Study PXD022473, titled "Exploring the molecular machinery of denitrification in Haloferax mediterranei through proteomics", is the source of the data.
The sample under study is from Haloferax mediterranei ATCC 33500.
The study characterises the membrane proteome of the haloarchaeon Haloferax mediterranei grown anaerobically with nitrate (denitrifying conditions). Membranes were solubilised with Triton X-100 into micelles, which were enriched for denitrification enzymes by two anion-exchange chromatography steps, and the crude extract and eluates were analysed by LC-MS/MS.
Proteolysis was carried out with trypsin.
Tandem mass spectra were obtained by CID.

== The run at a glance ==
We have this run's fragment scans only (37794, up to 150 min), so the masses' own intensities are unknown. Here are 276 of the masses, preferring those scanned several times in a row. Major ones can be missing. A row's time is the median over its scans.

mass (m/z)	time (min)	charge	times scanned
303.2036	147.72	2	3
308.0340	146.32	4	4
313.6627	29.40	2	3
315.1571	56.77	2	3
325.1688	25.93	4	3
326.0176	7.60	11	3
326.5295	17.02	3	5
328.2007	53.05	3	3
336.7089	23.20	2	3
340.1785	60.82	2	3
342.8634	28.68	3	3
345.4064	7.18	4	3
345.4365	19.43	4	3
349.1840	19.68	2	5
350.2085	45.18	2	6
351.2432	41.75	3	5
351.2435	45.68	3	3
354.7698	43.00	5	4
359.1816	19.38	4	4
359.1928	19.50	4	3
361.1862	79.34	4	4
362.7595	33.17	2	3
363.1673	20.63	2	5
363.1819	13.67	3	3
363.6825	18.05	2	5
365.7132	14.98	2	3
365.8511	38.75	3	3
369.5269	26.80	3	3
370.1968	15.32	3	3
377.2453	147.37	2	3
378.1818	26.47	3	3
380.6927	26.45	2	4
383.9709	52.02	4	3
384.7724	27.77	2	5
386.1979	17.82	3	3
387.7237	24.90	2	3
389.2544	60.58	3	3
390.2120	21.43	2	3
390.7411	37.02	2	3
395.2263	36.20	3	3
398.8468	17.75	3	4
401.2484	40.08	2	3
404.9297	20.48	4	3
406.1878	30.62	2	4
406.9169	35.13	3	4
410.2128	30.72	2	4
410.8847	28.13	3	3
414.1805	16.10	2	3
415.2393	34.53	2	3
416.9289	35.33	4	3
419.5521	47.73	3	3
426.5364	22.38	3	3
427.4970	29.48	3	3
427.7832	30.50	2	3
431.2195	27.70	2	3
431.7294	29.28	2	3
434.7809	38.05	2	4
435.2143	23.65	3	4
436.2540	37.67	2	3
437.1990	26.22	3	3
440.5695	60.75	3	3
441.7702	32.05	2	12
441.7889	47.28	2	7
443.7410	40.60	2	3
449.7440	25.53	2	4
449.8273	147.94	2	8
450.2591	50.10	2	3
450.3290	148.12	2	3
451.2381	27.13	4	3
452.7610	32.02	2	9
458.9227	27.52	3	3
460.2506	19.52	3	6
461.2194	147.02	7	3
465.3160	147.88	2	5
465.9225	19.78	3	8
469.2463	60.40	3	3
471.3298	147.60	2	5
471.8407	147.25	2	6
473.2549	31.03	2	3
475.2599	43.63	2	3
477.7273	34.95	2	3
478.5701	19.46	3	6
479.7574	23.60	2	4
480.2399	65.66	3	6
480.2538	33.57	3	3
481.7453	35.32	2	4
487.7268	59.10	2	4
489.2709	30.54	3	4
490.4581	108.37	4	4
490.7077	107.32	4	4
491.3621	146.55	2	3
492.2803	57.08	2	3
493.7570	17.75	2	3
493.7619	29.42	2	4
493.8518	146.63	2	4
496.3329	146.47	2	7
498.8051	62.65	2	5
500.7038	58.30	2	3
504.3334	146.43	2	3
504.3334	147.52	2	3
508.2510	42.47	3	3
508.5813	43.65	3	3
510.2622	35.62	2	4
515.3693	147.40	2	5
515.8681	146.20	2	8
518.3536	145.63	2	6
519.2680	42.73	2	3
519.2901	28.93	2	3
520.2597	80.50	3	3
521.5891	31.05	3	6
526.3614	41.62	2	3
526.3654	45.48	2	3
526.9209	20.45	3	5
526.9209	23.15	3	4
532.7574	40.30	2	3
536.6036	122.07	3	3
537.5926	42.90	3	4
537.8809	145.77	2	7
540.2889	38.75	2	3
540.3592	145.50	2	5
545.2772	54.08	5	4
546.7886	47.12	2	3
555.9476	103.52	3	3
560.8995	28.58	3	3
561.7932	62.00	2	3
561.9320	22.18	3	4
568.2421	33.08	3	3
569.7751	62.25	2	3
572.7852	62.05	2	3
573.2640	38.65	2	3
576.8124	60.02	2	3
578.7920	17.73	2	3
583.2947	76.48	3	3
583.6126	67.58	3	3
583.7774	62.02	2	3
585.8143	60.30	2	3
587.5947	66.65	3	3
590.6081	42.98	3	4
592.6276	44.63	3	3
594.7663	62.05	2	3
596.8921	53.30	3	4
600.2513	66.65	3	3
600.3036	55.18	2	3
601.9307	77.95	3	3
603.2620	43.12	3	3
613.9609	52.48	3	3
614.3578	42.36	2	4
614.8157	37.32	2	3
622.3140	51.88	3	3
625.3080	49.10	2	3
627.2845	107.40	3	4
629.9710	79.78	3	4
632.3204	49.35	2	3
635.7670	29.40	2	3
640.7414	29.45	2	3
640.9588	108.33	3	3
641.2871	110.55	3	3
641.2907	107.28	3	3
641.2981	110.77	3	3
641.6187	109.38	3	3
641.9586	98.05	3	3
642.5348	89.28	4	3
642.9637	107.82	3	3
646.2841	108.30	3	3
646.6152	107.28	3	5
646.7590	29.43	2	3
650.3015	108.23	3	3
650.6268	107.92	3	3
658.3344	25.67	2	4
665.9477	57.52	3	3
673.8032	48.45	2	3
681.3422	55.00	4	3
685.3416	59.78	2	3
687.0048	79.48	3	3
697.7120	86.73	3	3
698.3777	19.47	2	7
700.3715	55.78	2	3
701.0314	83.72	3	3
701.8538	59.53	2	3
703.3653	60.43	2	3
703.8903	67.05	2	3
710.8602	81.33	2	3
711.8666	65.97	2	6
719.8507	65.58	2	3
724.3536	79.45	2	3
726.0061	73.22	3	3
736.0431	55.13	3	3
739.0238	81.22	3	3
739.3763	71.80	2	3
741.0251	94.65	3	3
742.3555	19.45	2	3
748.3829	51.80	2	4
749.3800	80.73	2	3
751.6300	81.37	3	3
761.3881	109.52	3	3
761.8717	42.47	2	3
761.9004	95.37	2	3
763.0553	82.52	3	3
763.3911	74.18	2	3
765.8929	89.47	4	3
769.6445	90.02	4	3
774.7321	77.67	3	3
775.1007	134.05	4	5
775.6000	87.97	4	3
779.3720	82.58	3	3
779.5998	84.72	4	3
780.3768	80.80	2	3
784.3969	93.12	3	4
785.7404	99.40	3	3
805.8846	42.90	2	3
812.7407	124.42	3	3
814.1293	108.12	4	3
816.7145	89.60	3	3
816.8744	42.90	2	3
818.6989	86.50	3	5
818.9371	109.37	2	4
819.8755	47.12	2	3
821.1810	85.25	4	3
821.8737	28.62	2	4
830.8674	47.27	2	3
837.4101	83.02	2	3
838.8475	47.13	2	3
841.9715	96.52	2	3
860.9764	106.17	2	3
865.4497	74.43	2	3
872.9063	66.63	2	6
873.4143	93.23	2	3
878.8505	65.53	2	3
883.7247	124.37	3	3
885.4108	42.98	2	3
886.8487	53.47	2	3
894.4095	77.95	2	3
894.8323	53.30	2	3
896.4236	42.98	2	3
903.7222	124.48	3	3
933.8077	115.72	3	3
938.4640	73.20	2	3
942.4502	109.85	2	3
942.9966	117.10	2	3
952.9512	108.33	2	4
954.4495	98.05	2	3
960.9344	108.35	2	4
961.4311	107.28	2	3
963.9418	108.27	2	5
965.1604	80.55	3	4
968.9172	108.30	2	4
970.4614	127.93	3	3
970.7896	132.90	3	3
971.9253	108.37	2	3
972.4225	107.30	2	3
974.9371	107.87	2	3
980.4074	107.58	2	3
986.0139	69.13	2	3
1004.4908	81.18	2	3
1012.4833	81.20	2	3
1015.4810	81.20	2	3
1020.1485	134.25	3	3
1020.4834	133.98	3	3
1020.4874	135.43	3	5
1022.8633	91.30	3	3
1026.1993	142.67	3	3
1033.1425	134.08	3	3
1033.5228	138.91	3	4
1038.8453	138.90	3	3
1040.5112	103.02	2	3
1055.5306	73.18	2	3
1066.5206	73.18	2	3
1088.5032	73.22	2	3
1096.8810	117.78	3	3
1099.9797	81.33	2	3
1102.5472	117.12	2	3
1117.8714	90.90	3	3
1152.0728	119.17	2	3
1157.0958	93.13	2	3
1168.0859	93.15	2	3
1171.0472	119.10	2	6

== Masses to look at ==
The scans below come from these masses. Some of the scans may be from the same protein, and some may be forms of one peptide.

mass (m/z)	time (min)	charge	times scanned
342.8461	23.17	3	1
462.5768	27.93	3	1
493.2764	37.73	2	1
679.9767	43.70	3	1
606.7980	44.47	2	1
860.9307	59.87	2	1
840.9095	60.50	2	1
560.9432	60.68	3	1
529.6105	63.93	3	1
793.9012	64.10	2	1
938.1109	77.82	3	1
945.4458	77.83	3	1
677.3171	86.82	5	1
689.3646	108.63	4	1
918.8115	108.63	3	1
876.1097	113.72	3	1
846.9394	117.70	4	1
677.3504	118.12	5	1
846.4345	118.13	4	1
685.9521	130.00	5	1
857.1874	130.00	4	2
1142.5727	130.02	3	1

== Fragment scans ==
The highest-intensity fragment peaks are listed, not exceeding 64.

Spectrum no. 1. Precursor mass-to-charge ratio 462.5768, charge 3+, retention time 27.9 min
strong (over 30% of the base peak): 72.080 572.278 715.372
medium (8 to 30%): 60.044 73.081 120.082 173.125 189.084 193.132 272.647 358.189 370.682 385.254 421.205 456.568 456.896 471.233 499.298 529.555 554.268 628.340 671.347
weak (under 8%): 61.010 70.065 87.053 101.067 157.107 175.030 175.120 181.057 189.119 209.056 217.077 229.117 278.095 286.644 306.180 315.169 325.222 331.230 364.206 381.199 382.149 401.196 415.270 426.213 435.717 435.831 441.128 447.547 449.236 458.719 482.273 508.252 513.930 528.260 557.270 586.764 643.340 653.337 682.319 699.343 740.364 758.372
Sequence: RQADTVSENPLR
Probability correct: 99%
From: DNA polymerase III subunit beta (dps, I3R581)
Explained peaks:
m/z 175.120: y(1)
m/z 385.254: y(3)
m/z 193.132: y(3)^2+
m/z 499.298: y(4)
m/z 628.340: y(5)
m/z 715.372: y(6)
m/z 358.189: y(6)^2+
m/z 471.233: b(4)
m/z 572.278: b(5)
m/z 286.644: b(5)^2+
m/z 671.347: b(6)
m/z 758.372: b(7)
m/z 157.107: y(1)-18
m/z 482.273: y(4)-17
m/z 449.236: y(8)-18^2+
m/z 554.268: b(5)-18
m/z 653.337: b(6)-18
m/z 740.364: b(7)-18
m/z 370.682: b(7)-18^2+
m/z 456.568: p-18^3+
m/z 456.896: p-17^3+
m/z 60.044: immonium S
m/z 70.065: immonium P
m/z 72.080: immonium V

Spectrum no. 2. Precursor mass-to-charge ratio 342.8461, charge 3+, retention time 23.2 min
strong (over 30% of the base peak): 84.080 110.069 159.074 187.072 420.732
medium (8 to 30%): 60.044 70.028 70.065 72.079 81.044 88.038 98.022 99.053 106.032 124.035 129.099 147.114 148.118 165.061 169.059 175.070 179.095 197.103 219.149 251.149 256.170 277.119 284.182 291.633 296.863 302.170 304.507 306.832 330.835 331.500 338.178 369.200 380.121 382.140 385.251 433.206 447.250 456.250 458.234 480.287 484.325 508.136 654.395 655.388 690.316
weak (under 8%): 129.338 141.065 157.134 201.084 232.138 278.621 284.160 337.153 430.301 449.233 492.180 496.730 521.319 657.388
Sequence: DAGESHLGIK
Probability correct: 99%
From: Ferredoxin-like protein (HFX_1924, I3R5W0)
Explained peaks:
m/z 147.114: y(1)
m/z 430.301: y(4)
m/z 284.182: y(5)^2+
m/z 654.395: y(6)
m/z 420.732: y(8)^2+
m/z 456.250: y(9)^2+
m/z 187.072: b(2)
m/z 447.250: y(9)-18^2+
m/z 169.059: b(2)-18
m/z 88.038: a(1)
m/z 159.074: a(2)
m/z 60.044: immonium S
m/z 84.080: immonium K-17
m/z 110.069: immonium H

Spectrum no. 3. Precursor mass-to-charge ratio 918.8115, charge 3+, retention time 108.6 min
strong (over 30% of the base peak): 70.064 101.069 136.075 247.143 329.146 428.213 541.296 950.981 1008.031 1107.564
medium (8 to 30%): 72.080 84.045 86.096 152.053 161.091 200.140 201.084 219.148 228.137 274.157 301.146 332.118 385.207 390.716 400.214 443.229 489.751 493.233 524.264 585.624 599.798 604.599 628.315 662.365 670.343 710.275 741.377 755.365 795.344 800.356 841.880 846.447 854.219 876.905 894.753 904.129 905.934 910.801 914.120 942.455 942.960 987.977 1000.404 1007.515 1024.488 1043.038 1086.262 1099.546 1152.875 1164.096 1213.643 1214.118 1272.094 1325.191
Sequence: AEQVIEALNTDLADAYVLYHQLHK
Probability correct: 90%
From: DNA polymerase III subunit beta (dps, I3R581)
Explained peaks:
m/z 662.365: y(5)
m/z 950.981: y(16)^2+
m/z 1007.515: y(17)^2+
m/z 1043.038: y(18)^2+
m/z 1107.564: y(19)^2+
m/z 1164.096: y(20)^2+
m/z 1213.643: y(21)^2+
m/z 201.084: b(2)
m/z 329.146: b(3)
m/z 428.213: b(4)
m/z 541.296: b(5)
m/z 670.343: b(6)
m/z 741.377: b(7)
m/z 942.455: y(16)-17^2+
m/z 524.264: b(5)-17
m/z 301.146: a(3)
m/z 72.080: immonium V
m/z 84.045: immonium E-18
m/z 86.096: immonium L/I
m/z 101.069: immonium Q
m/z 136.075: immonium Y
m/z 942.960: y(16)-17^2+ isotope

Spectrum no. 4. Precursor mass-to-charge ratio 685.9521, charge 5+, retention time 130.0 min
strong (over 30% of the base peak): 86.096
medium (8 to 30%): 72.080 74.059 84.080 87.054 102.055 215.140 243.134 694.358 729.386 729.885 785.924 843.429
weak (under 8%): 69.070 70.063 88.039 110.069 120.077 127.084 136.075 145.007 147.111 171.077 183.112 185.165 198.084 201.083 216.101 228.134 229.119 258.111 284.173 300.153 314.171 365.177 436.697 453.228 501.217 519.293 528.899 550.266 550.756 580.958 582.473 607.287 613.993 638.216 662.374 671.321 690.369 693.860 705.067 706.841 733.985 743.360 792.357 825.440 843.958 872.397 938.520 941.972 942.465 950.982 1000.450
Compared with scan 3, this peptide measures about 671.31 Da heavier. Shared peaks include scan 3's y(5) and y(16)^2+. Moved by the same mass: that scan's b(2) to 872.397 (b(7) here), b(3) to 1000.450 (b(8) here).
Sequence: LEEEK[Carbamyl]AEQVIEALNTDLADAYVLYHQLHK
Probability correct: 85%
From: DNA polymerase III subunit beta (dps, I3R581)
Explained peaks:
m/z 147.111: y(1)
m/z 74.059: y(1)^2+
m/z 284.173: y(2)
m/z 662.374: y(5)
m/z 825.440: y(6)
m/z 938.520: y(7)
m/z 519.293: y(8)^2+
m/z 693.860: y(11)^2+
m/z 729.386: y(12)^2+
m/z 785.924: y(13)^2+
m/z 843.429: y(14)^2+
m/z 950.982: y(16)^2+
m/z 243.134: b(2)
m/z 501.217: b(4)
m/z 743.360: b(6)
m/z 872.397: b(7)
m/z 436.697: b(7)^2+
m/z 1000.450: b(8)
m/z 550.266: b(9)^2+
m/z 671.321: b(11)^2+
m/z 706.841: b(12)^2+
m/z 941.972: y(16)-18^2+
m/z 942.465: y(16)-17^2+
m/z 215.140: a(2)
m/z 228.134: internal-QV
m/z 229.119: internal-DL
m/z 300.153: internal-DLA
m/z 314.171: internal-IEA
m/z 72.080: immonium V
m/z 84.080: immonium K-17
m/z 86.096: immonium L/I
m/z 87.054: immonium N
m/z 88.039: immonium D
m/z 102.055: immonium E
m/z 110.069: immonium H
m/z 136.075: immonium Y
m/z 729.885: y(12)^2+ isotope

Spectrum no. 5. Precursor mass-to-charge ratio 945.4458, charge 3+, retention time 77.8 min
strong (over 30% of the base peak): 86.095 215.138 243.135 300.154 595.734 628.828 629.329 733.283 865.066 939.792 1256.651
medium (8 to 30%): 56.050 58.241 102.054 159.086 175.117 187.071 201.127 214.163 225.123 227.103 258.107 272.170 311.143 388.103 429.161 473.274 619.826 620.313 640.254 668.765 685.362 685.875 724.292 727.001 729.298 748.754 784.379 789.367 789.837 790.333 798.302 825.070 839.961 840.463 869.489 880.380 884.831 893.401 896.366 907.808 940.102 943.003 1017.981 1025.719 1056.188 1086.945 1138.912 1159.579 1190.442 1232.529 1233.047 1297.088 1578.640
Sequence: ELGAGDDAADEAAAGEIPESDIEIVAQR, carrying a sodium ion in place of a proton (+21.982 Da) at an undetermined site
Probability correct: 40%
From: Nascent polypeptide-associated complex protein (nac, A0A059TNC1), if the peptide is right
Explained peaks:
m/z 175.117: y(1)
m/z 473.274: y(4)
m/z 1159.579: y(10)
m/z 1256.651: y(11)
m/z 628.828: y(11)^2+
m/z 685.362: y(12)^2+
m/z 1017.981: y(19)^2+
m/z 1232.529: y(24)^2+
m/z 243.135: b(2)
m/z 300.154: b(3)
m/z 729.298: b(8)
m/z 1578.640: b(17)
m/z 619.826: y(11)-18^2+
m/z 620.313: y(11)-17^2+
m/z 225.123: b(2)-18
m/z 640.254: b(7)-18
m/z 1190.442: b(13)-18
m/z 102.054: a(1)
m/z 215.138: a(2)
m/z 187.071: internal-DA
m/z 258.107: internal-DAA
m/z 429.161: internal-PESD
m/z 86.095: immonium L/I
m/z 629.329: y(11)^2+ isotope

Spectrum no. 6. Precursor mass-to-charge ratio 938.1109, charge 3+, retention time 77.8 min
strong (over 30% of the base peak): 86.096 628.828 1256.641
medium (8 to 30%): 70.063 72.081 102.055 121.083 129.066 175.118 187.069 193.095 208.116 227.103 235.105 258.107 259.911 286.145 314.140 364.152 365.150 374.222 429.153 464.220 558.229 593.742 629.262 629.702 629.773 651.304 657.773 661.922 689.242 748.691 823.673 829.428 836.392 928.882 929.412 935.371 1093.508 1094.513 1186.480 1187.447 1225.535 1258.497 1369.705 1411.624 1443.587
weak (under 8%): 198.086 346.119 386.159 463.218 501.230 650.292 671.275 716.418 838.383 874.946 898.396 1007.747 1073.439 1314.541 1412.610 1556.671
Sequence: ELGAGDDAADEAAAGEIPESDIEIVAQR
Probability correct: 60%
From: Nascent polypeptide-associated complex protein (nac, A0A059TNC1), if the peptide is right
Explained peaks:
m/z 175.118: y(1)
m/z 1256.641: y(11)
m/z 628.828: y(11)^2+
m/z 1369.705: y(12)
m/z 1186.480: b(13)
m/z 1314.541: b(15)
m/z 1443.587: b(16)
m/z 1556.671: b(17)
m/z 286.145: y(2)-17
m/z 102.055: a(1)
m/z 258.107: internal-DAA
m/z 70.063: immonium P
m/z 72.081: immonium V
m/z 86.096: immonium L/I

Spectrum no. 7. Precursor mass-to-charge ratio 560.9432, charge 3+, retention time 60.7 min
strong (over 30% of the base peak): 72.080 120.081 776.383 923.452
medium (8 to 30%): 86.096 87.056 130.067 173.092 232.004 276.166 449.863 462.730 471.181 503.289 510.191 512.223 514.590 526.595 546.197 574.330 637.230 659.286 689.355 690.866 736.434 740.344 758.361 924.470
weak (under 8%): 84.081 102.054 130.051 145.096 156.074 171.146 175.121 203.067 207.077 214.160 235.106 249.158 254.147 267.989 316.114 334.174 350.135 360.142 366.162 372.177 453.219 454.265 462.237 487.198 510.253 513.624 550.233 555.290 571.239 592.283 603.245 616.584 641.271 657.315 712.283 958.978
Sequence: TADEELVFSDAQVTR
Probability correct: 99%
From: Nascent polypeptide-associated complex protein (nac, A0A059TNC1)
Explained peaks:
m/z 175.121: y(1)
m/z 276.166: y(2)
m/z 503.289: y(4)
m/z 574.330: y(5)
m/z 689.355: y(6)
m/z 776.383: y(7)
m/z 923.452: y(8)
m/z 462.237: y(8)^2+
m/z 173.092: b(2)
m/z 546.197: b(5)
m/z 659.286: b(6)
m/z 758.361: b(7)
m/z 453.219: y(8)-18^2+
m/z 641.271: b(6)-18
m/z 740.344: b(7)-18
m/z 145.096: a(2)
m/z 203.067: internal-SD
m/z 235.106: internal-FS
m/z 316.114: internal-ADE
m/z 334.174: internal-VFS
m/z 350.135: internal-FSD
m/z 372.177: internal-EEL
m/z 487.198: internal-DEEL
m/z 72.080: immonium V
m/z 86.096: immonium L/I
m/z 102.054: immonium E
m/z 120.081: immonium F

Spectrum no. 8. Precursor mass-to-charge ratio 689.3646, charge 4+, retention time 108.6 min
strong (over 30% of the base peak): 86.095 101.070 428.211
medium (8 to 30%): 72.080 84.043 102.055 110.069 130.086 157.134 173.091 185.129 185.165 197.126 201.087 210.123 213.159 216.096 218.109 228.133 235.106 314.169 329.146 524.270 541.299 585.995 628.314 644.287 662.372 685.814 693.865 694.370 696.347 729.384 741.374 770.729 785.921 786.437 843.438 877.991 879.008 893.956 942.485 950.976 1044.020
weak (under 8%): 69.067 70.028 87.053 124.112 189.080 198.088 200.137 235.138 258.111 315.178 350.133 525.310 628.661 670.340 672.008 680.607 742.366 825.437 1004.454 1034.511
Same neutral mass as scan 3, at another charge and at about the same time. Shared peaks include scan 3's b(2), b(3), b(4), b(5), b(6), b(7), y(5) and y(16)^2+.
Sequence: AEQVIEALNTDLADAYVLYHQLHK
Probability correct: 99%
From: DNA polymerase III subunit beta (dps, I3R581)
Explained peaks:
m/z 525.310: y(4)
m/z 662.372: y(5)
m/z 825.437: y(6)
m/z 693.865: y(11)^2+
m/z 729.384: y(12)^2+
m/z 785.921: y(13)^2+
m/z 843.438: y(14)^2+
m/z 893.956: y(15)^2+
m/z 950.976: y(16)^2+
m/z 672.008: y(17)^3+
m/z 201.087: b(2)
m/z 329.146: b(3)
m/z 428.211: b(4)
m/z 541.299: b(5)
m/z 670.340: b(6)
m/z 741.374: b(7)
m/z 130.086: y(1)-17
m/z 942.485: y(16)-17^2+
m/z 1034.511: y(18)-17^2+
m/z 524.270: b(5)-17
m/z 173.091: a(2)
m/z 157.134: internal-AL-28
m/z 185.129: internal-AL
m/z 185.165: internal-VI-28
m/z 198.088: internal-NT-18
m/z 200.137: internal-QV-28
m/z 213.159: internal-VI
m/z 216.096: internal-NT
m/z 228.133: internal-QV
m/z 235.106: internal-AY
m/z 314.169: internal-IEA
m/z 350.133: internal-DAY
m/z 72.080: immonium V
m/z 84.043: immonium E-18
m/z 86.095: immonium L/I
m/z 101.070: immonium Q
m/z 102.055: immonium E
m/z 110.069: immonium H
m/z 694.370: y(11)^2+ isotope

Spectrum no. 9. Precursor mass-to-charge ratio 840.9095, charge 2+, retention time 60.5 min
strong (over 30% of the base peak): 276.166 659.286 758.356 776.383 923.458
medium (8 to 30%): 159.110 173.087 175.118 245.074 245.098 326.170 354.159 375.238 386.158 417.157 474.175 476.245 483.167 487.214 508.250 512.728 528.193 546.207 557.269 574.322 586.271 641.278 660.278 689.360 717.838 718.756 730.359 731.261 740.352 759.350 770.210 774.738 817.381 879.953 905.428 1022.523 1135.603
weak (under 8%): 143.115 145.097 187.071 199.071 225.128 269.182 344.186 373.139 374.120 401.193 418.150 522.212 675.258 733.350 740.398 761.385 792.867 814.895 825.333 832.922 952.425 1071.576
The same neutral mass as scan 7, in a different charge state and at about the same time. Shared peaks include scan 7's b(6), b(7), y(1), y(2), y(5), y(6), y(7) and y(8).
Sequence: TADEELVFSDAQVTR
Probability correct: 99%
From: Nascent polypeptide-associated complex protein (nac, A0A059TNC1)
Explained peaks:
m/z 175.118: y(1)
m/z 276.166: y(2)
m/z 375.238: y(3)
m/z 574.322: y(5)
m/z 689.360: y(6)
m/z 776.383: y(7)
m/z 923.458: y(8)
m/z 1022.523: y(9)
m/z 1135.603: y(10)
m/z 417.157: b(4)
m/z 546.207: b(5)
m/z 659.286: b(6)
m/z 758.356: b(7)
m/z 905.428: b(8)
m/z 759.350: y(7)-17
m/z 528.193: b(5)-18
m/z 641.278: b(6)-18
m/z 740.352: b(7)-18
m/z 145.097: a(2)
m/z 730.359: a(7)
m/z 187.071: internal-AD
m/z 374.120: internal-DEE

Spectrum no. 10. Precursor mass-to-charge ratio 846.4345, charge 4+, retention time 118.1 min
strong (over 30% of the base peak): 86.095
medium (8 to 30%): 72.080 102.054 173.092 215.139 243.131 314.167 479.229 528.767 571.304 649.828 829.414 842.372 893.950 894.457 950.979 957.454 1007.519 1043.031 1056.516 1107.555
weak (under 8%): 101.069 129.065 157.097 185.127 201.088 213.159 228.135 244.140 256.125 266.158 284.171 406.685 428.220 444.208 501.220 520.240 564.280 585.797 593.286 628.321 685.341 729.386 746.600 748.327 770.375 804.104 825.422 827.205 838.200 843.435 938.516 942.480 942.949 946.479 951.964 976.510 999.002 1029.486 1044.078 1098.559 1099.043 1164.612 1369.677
Compared with scan 4, this peptide measures about 43.02 Da lighter. The peaks in common include that scan's b(2), b(4), y(2), y(6), y(7), y(12)^2+, y(14)^2+ and y(16)^2+. Shifted by that mass, divided by the ion's charge: scan 4's b(8) to 957.454, b(9)^2+ to 528.767, b(11)^2+ to 649.828, b(12)^2+ to 685.341.
Sequence: LEEEKAEQVIEALNTDLADAYVLYHQLHK
Probability correct: 99%
From: DNA polymerase III subunit beta (dps, I3R581)
Explained peaks:
m/z 284.171: y(2)
m/z 825.422: y(6)
m/z 938.516: y(7)
m/z 729.386: y(12)^2+
m/z 843.435: y(14)^2+
m/z 893.950: y(15)^2+
m/z 950.979: y(16)^2+
m/z 1007.519: y(17)^2+
m/z 1043.031: y(18)^2+
m/z 1107.555: y(19)^2+
m/z 243.131: b(2)
m/z 501.220: b(4)
m/z 957.454: b(8)
m/z 479.229: b(8)^2+
m/z 1056.516: b(9)
m/z 528.767: b(9)^2+
m/z 649.828: b(11)^2+
m/z 1369.677: b(12)
m/z 685.341: b(12)^2+
m/z 999.002: b(18)^2+
m/z 266.158: y(2)-18
m/z 942.480: y(16)-17^2+
m/z 1098.559: y(19)-18^2+
m/z 1099.043: y(19)-17^2+
m/z 406.685: b(7)-17^2+
m/z 215.139: a(2)
m/z 173.092: internal-AE-28
m/z 185.127: internal-AL
m/z 201.088: internal-AE
m/z 213.159: internal-VI
m/z 228.135: internal-QV
m/z 314.167: internal-IEA
m/z 444.208: internal-LNTD
m/z 72.080: immonium V
m/z 86.095: immonium L/I
m/z 101.069: immonium Q
m/z 102.054: immonium E
m/z 894.457: y(15)^2+ isotope

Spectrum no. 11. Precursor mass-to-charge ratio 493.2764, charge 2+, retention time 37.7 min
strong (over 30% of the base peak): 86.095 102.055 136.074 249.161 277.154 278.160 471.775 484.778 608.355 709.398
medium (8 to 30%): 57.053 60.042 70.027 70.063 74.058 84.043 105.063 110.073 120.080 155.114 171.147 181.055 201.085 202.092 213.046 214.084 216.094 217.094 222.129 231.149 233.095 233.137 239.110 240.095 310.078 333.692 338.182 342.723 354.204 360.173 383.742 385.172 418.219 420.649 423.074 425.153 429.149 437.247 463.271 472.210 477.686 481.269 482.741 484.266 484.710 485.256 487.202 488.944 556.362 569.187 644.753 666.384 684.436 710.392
Sequence: LYTVK[Carbamyl]YR
Probability correct: 85%
From: Ferredoxin-like protein (HFX_1924, I3R5W0)
Explained peaks:
m/z 338.182: y(2)
m/z 608.355: y(4)
m/z 709.398: y(5)
m/z 277.154: b(2)
m/z 249.161: a(2)
m/z 484.266: p-18^2+
m/z 86.095: immonium L/I
m/z 136.074: immonium Y

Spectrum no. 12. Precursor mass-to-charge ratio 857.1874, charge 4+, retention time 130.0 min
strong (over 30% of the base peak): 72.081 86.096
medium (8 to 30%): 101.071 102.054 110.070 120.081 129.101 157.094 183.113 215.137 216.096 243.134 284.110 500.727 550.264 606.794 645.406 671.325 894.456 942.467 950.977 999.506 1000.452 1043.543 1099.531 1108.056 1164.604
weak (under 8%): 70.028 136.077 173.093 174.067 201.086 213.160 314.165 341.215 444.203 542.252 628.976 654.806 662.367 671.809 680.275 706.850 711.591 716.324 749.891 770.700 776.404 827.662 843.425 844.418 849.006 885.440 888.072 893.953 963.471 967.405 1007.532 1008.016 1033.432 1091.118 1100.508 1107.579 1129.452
Same neutral mass and time as scan 4, whose b(2), b(8), b(9)^2+, b(11)^2+, b(12)^2+, y(5), y(14)^2+ and y(16)^2+ recur. So it is probably the same peptide, though this scan can't settle it alone.
Sequence: unknown

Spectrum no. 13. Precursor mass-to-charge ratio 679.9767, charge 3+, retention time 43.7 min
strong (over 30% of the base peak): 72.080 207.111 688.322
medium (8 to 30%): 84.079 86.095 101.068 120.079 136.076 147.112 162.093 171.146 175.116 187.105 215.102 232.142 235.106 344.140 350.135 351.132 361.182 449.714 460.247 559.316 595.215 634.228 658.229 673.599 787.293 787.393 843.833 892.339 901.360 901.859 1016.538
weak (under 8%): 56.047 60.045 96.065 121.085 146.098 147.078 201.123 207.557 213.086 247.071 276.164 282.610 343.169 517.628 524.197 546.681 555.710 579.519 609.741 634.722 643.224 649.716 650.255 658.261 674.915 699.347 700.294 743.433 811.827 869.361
Sequence: MDAQGQETYQVVGEPETR
Probability correct: 90%
From: Nascent polypeptide-associated complex protein (nac, A0A059TNC1)
Explained peaks:
m/z 175.116: y(1)
m/z 276.164: y(2)
m/z 688.322: y(6)
m/z 787.393: y(7)
m/z 247.071: b(2)
m/z 72.080: immonium V
m/z 101.068: immonium Q
m/z 136.076: immonium Y
Likely also present: DVETGDAIVVEGR, 2+, precursor 680.35. Ions: b(2) 215.102, b(3) 344.140, y(3) 361.182, y(4) 460.247, y(5) 559.316, y(7) 743.433

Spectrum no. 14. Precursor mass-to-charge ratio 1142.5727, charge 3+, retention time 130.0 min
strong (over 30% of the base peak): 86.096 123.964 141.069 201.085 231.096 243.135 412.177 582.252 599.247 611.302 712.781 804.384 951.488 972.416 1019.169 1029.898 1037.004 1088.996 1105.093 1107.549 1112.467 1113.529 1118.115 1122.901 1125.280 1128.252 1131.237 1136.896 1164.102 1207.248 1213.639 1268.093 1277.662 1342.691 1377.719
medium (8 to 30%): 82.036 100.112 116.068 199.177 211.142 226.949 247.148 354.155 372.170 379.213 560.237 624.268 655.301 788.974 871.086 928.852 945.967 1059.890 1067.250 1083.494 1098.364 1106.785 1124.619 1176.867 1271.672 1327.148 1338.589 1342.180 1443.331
Sequence: LEEEK[Carbamyl]AEQVIEALNTDLADAYVLYHQLHK
Probability correct: 40%
From: DNA polymerase III subunit beta (dps, I3R581), if the peptide is right
Explained peaks:
m/z 1271.672: y(10)
m/z 1107.549: y(19)^2+
m/z 1164.102: y(20)^2+
m/z 1213.639: y(21)^2+
m/z 1277.662: y(22)^2+
m/z 1342.180: y(23)^2+
m/z 1377.719: y(24)^2+
m/z 243.135: b(2)
m/z 372.170: b(3)
m/z 1113.529: b(20)^2+
m/z 655.301: b(5)-17
m/z 1136.896: p-17^3+
m/z 86.096: immonium L/I
m/z 1342.691: y(23)^2+ isotope

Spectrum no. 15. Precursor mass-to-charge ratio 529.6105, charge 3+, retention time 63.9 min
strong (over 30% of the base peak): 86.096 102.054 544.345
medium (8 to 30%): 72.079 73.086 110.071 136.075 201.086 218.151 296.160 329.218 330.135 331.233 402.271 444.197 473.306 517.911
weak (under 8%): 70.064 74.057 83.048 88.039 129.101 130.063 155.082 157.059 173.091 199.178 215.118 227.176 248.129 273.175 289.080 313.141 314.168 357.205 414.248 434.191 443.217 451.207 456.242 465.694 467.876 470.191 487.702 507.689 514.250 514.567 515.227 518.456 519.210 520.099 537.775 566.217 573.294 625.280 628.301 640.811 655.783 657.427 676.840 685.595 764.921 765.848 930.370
Sequence: EALEAEDGDLAAAIAK
Probability correct: 90%
From: Nascent polypeptide-associated complex protein (nac, A0A059TNC1)
Explained peaks:
m/z 218.151: y(2)
m/z 331.233: y(3)
m/z 402.271: y(4)
m/z 473.306: y(5)
m/z 544.345: y(6)
m/z 657.427: y(7)
m/z 329.218: y(7)^2+
m/z 201.086: b(2)
m/z 314.168: b(3)
m/z 443.217: b(4)
m/z 514.250: b(5)
m/z 930.370: b(9)
m/z 129.101: y(1)-18
m/z 628.301: y(13)-18^2+
m/z 296.160: b(3)-18
m/z 625.280: b(6)-18
m/z 102.054: a(1)
m/z 173.091: a(2)
m/z 86.096: immonium L/I
m/z 88.039: immonium D

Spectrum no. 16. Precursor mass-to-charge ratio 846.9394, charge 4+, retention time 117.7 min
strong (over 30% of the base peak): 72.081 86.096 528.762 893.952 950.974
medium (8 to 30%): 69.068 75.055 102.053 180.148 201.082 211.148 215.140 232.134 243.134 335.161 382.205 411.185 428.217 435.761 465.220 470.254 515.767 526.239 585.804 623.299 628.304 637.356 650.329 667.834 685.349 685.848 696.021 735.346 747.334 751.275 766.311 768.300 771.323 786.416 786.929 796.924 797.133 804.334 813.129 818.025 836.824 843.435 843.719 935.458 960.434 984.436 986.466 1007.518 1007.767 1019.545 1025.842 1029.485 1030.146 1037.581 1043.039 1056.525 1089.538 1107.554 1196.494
Sequence: LEEEKAEQVIEALNTDLADAYVLYHQLHK selected as M+2
Probability correct: 90%
From: DNA polymerase III subunit beta (dps, I3R581)
Explained peaks:
m/z 1037.581: y(8)
m/z 843.435: y(14)^2+
m/z 893.952: y(15)^2+
m/z 950.974: y(16)^2+
m/z 1007.518: y(17)^2+
m/z 1043.039: y(18)^2+
m/z 1107.554: y(19)^2+
m/z 243.134: b(2)
m/z 1056.525: b(9)
m/z 528.762: b(9)^2+
m/z 685.349: b(12)^2+
m/z 215.140: a(2)
m/z 72.081: immonium V
m/z 86.096: immonium L/I
m/z 102.053: immonium E
m/z 685.848: b(12)^2+ isotope

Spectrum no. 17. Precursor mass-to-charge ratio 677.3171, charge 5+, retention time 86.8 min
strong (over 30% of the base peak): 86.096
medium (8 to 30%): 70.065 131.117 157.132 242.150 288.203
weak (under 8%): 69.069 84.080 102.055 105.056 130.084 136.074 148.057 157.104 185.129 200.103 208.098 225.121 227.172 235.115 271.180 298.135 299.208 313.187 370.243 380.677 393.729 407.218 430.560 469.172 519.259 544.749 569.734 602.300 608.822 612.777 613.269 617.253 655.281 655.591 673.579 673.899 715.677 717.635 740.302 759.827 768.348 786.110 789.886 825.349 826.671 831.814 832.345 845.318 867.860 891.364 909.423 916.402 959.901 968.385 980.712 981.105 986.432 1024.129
Sequence: IQALGGVPHASMATLSDAATVEAEDEDVYDIR with a calcium ion in place of two protons (+37.947 Da) (unlocalised)
Probability correct: 40%
From: DNA polymerase III subunit beta (dps, I3R581), if the peptide is right
Explained peaks:
m/z 288.203: y(2)
m/z 612.777: y(10)^2+
m/z 968.385: y(17)^2+
m/z 986.432: y(28)^3+
m/z 1024.129: y(29)^3+
m/z 242.150: b(2)
m/z 313.187: b(3)
m/z 271.180: y(2)-17
m/z 225.121: b(2)-17
m/z 157.132: internal-AL-28
m/z 185.129: internal-AL
m/z 200.103: internal-QA
m/z 70.065: immonium P
m/z 86.096: immonium L/I
m/z 102.055: immonium E
m/z 136.074: immonium Y

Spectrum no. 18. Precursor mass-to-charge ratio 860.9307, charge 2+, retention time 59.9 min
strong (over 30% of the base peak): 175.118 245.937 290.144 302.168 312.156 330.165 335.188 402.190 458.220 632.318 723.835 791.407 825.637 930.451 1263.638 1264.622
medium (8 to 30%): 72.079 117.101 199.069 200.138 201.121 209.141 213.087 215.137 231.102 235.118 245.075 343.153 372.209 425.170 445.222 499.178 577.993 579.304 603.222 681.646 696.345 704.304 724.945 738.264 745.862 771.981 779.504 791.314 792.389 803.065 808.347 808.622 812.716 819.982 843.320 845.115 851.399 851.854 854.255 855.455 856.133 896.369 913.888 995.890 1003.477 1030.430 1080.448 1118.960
Sequence: [Acetyl]-STVQPHVPDVSIEDR
Probability correct: 99%
From: Ferredoxin-like protein (HFX_1924, I3R5W0)
Explained peaks:
m/z 175.118: y(1)
m/z 290.144: y(2)
m/z 930.451: y(8)
m/z 1263.638: y(11)
m/z 632.318: y(11)^2+
m/z 696.345: y(12)^2+
m/z 231.102: b(2)
m/z 330.165: b(3)
m/z 458.220: b(4)
m/z 791.407: b(7)
m/z 1003.477: b(9)
m/z 213.087: b(2)-18
m/z 312.156: b(3)-18
m/z 302.168: a(3)
m/z 72.079: immonium V

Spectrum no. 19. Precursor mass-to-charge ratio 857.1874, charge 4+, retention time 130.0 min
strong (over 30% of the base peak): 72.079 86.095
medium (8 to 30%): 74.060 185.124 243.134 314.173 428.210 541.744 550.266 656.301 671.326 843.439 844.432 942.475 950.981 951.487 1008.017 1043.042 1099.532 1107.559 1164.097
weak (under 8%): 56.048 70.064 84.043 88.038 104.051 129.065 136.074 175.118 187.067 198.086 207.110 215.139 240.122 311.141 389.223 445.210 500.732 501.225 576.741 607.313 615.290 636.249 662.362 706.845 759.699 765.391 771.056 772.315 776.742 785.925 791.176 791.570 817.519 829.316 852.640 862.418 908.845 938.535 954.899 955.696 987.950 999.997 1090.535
Sequence: LEEEK[Carbamyl]AEQVIEALNTDLADAYVLYHQLHK
Probability correct: 30%
From: DNA polymerase III subunit beta (dps, I3R581), if the peptide is right
Explained peaks:
m/z 74.060: y(1)^2+
m/z 662.362: y(5)
m/z 938.535: y(7)
m/z 785.925: y(13)^2+
m/z 843.439: y(14)^2+
m/z 950.981: y(16)^2+
m/z 1043.042: y(18)^2+
m/z 1107.559: y(19)^2+
m/z 1164.097: y(20)^2+
m/z 243.134: b(2)
m/z 501.225: b(4)
m/z 500.732: b(8)^2+
m/z 1099.532: b(9)
m/z 550.266: b(9)^2+
m/z 671.326: b(11)^2+
m/z 706.845: b(12)^2+
m/z 942.475: y(16)-17^2+
m/z 541.744: b(9)-17^2+
m/z 862.418: b(15)-17^2+
m/z 215.139: a(2)
m/z 314.173: internal-IEA
m/z 72.079: immonium V
m/z 84.043: immonium E-18
m/z 86.095: immonium L/I
m/z 136.074: immonium Y

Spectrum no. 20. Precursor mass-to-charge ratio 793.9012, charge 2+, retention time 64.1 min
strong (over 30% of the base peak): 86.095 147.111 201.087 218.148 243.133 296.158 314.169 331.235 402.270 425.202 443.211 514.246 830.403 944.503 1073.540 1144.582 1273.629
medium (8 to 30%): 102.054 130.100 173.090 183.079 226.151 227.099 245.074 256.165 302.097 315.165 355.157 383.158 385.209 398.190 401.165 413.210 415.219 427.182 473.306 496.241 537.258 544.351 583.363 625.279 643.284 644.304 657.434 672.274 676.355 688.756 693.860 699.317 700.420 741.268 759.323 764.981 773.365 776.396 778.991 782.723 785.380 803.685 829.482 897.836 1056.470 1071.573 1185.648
The same neutral mass as scan 15, at another charge and at about the same time. Shared peaks include that scan's b(4), b(5), y(2), y(3), y(4), y(5), y(6) and y(7).
Sequence: EALEAEDGDLAAAIAK
Probability correct: 99%
From: Nascent polypeptide-associated complex protein (nac, A0A059TNC1)
Explained peaks:
m/z 147.111: y(1)
m/z 218.148: y(2)
m/z 331.235: y(3)
m/z 402.270: y(4)
m/z 473.306: y(5)
m/z 544.351: y(6)
m/z 657.434: y(7)
m/z 829.482: y(9)
m/z 944.503: y(10)
m/z 1073.540: y(11)
m/z 1144.582: y(12)
m/z 1273.629: y(13)
m/z 693.860: y(14)^2+
m/z 201.087: b(2)
m/z 314.169: b(3)
m/z 443.211: b(4)
m/z 514.246: b(5)
m/z 643.284: b(6)
m/z 183.079: b(2)-18
m/z 296.158: b(3)-18
m/z 425.202: b(4)-18
m/z 496.241: b(5)-18
m/z 625.279: b(6)-18
m/z 102.054: a(1)
m/z 173.090: a(2)
m/z 415.219: a(4)
m/z 785.380: p-17^2+
m/z 243.133: internal-LE
m/z 245.074: internal-ED
m/z 256.165: internal-LAA
m/z 302.097: internal-EDG
m/z 385.209: internal-ALEA
m/z 401.165: internal-DGDL
m/z 86.095: immonium L/I

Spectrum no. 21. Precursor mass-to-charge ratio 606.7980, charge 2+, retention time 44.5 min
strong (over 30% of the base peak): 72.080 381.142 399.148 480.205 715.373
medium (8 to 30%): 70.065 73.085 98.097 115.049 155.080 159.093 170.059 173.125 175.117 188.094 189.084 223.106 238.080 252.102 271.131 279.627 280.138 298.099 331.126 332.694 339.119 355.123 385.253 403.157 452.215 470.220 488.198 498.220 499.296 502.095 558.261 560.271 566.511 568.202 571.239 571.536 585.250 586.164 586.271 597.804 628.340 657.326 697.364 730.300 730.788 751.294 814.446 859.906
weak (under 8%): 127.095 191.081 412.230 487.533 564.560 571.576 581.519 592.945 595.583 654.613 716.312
Relative to scan 1, the neutral mass is about 173.13 Da lighter. Shared peaks include that scan's y(1), y(3), y(4), y(5) and y(6). Moved by the same mass: scan 1's b(4) to 298.099 (b(3) here), b(5) to 399.148 (b(4) here), b(6) to 498.220 (b(5) here), b(7) to 585.250 (b(6) here).
Sequence: [Gln->pyro-Glu]-QADTVSENPLR
Probability correct: 99%
From: DNA polymerase III subunit beta (dps, I3R581)
Explained peaks:
m/z 175.117: y(1)
m/z 385.253: y(3)
m/z 499.296: y(4)
m/z 628.340: y(5)
m/z 715.373: y(6)
m/z 814.446: y(7)
m/z 298.099: b(3)
m/z 399.148: b(4)
m/z 498.220: b(5)
m/z 585.250: b(6)
m/z 697.364: y(6)-18
m/z 381.142: b(4)-18
m/z 480.205: b(5)-18
m/z 155.080: a(2)
m/z 470.220: a(5)
m/z 331.126: internal-SEN
m/z 70.065: immonium P
m/z 72.080: immonium V

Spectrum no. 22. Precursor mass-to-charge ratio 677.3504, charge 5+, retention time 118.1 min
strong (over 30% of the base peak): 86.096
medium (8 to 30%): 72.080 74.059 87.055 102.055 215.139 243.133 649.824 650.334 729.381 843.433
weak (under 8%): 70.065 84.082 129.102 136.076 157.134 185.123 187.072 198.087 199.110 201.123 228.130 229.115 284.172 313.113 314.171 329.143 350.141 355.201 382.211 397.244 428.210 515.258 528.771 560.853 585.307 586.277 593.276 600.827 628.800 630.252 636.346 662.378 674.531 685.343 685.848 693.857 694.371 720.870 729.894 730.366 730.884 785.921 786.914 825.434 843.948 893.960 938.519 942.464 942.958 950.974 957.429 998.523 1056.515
The same neutral mass as scan 10, in a different charge state and at about the same time. Recurring here: that scan's b(12)^2+, y(2), y(6), y(7), y(12)^2+, y(14)^2+, y(15)^2+ and y(16)^2+.
Sequence: LEEEKAEQVIEALNTDLADAYVLYHQLHK
Probability correct: 99%
From: DNA polymerase III subunit beta (dps, I3R581)
Explained peaks:
m/z 74.059: y(1)^2+
m/z 284.172: y(2)
m/z 662.378: y(5)
m/z 825.434: y(6)
m/z 938.519: y(7)
m/z 600.827: y(9)^2+
m/z 636.346: y(10)^2+
m/z 693.857: y(11)^2+
m/z 729.381: y(12)^2+
m/z 785.921: y(13)^2+
m/z 843.433: y(14)^2+
m/z 893.960: y(15)^2+
m/z 950.974: y(16)^2+
m/z 243.133: b(2)
m/z 1056.515: b(9)
m/z 528.771: b(9)^2+
m/z 585.307: b(10)^2+
m/z 649.824: b(11)^2+
m/z 685.343: b(12)^2+
m/z 129.102: y(1)-18
m/z 720.870: y(12)-17^2+
m/z 942.464: y(16)-17^2+
m/z 998.523: y(17)-18^2+
m/z 215.139: a(2)
m/z 187.072: internal-AD
m/z 314.171: internal-IEA
m/z 329.143: internal-AEQ
m/z 428.210: internal-AEQV
m/z 72.080: immonium V
m/z 86.096: immonium L/I
m/z 87.055: immonium N
m/z 102.055: immonium E
m/z 136.076: immonium Y
m/z 685.848: b(12)^2+ isotope
m/z 942.958: y(16)-17^2+ isotope

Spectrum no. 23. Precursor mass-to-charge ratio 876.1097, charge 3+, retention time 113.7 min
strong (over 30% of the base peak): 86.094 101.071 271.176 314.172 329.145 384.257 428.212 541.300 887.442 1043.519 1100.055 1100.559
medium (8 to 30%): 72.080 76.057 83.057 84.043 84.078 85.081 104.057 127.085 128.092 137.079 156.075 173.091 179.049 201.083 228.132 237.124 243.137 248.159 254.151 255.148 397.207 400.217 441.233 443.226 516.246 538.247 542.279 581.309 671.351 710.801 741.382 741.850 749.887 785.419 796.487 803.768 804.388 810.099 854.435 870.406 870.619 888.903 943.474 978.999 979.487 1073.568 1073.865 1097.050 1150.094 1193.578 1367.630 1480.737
Relative to scan 3, the neutral mass is about 128.11 Da lighter. The peaks in common include scan 3's b(2), b(3), b(4), b(5) and b(7). Shifted by that mass, divided by the ion's charge: scan 3's y(17)^2+ to 943.474 (y(16)^2+ here), y(18)^2+ to 978.999 (y(17)^2+ here), y(19)^2+ to 1043.519 (y(18)^2+ here), y(20)^2+ to 1100.055 (y(19)^2+ here).
Sequence: AEQVIEALNTDLADAYVLYHQLH
Probability correct: 85%
From: DNA polymerase III subunit beta (dps, I3R581)
Explained peaks:
m/z 156.075: y(1)
m/z 943.474: y(16)^2+
m/z 978.999: y(17)^2+
m/z 1043.519: y(18)^2+
m/z 1100.055: y(19)^2+
m/z 201.083: b(2)
m/z 329.145: b(3)
m/z 428.212: b(4)
m/z 541.300: b(5)
m/z 741.382: b(7)
m/z 397.207: y(6)-17^2+
m/z 173.091: a(2)
m/z 400.217: a(4)
m/z 314.172: internal-IEA
m/z 72.080: immonium V
m/z 84.043: immonium E-18
m/z 86.094: immonium L/I
m/z 101.071: immonium Q
m/z 1100.559: y(19)^2+ isotope

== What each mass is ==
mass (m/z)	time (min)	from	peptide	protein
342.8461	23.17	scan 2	DAGESHLGIK	Ferredoxin-like protein (I3R5W0)
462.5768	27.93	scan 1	RQADTVSENPLR	dps
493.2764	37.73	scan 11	LYTVK[Carbamyl]YR	Ferredoxin-like protein (I3R5W0)
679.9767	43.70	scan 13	MDAQGQETYQVVGEPETR	nac
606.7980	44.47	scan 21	[Gln->pyro-Glu]-QADTVSENPLR	dps
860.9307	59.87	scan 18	[Acetyl]-STVQPHVPDVSIEDR	Ferredoxin-like protein (I3R5W0)
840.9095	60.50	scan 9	TADEELVFSDAQVTR	nac
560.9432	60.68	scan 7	TADEELVFSDAQVTR	nac
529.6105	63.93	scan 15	EALEAEDGDLAAAIAK	nac
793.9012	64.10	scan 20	EALEAEDGDLAAAIAK	nac
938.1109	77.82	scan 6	ELGAGDDAADEAAAGEIPESDIEIVAQR (uncertain)	nac, if the peptide is right
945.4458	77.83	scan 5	ELGAGDDAADEAAAGEIPESDIEIVAQR + a sodium ion in place of a proton (+21.982 Da) (site open) (only a guess)	nac, if the peptide is right
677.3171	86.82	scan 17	IQALGGVPHASMATLSDAATVEAEDEDVYDIR plus a calcium ion in place of two protons (+37.947 Da), site not determined (only a guess)	dps, if the peptide is right
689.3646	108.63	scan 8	AEQVIEALNTDLADAYVLYHQLHK	dps
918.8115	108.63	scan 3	AEQVIEALNTDLADAYVLYHQLHK	dps
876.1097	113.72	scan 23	AEQVIEALNTDLADAYVLYHQLH	dps
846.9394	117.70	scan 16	LEEEKAEQVIEALNTDLADAYVLYHQLHK selected as M+2	dps
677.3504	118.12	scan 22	LEEEKAEQVIEALNTDLADAYVLYHQLHK	dps
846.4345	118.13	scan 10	LEEEKAEQVIEALNTDLADAYVLYHQLHK	dps
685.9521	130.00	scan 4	LEEEK[Carbamyl]AEQVIEALNTDLADAYVLYHQLHK	dps
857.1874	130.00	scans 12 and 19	LEEEK[Carbamyl]AEQVIEALNTDLADAYVLYHQLHK (only a guess)	dps, if the peptide is right
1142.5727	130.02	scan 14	LEEEK[Carbamyl]AEQVIEALNTDLADAYVLYHQLHK (only a guess)	dps, if the peptide is right

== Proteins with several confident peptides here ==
- Scans 1, 3, 4, 8, 10, 16, 21, 22 and 23: 5 peptides of DNA polymerase III subunit beta (dps, I3R581). These scans cover residues 9-49 of its 181 residues. Scans 14, 17 and 19 may belong here too.
- Scans 2, 11 and 18: 3 peptides of Ferredoxin-like protein (HFX_1924, I3R5W0). These scans cover residues 2-33 of its 103 residues.
- Scans 7, 9, 13, 15 and 20: 3 peptides of Nascent polypeptide-associated complex protein (nac, A0A059TNC1). These scans cover residues 29-61 and 99-114 of its 131 residues. Scans 5 and 6 may belong here too.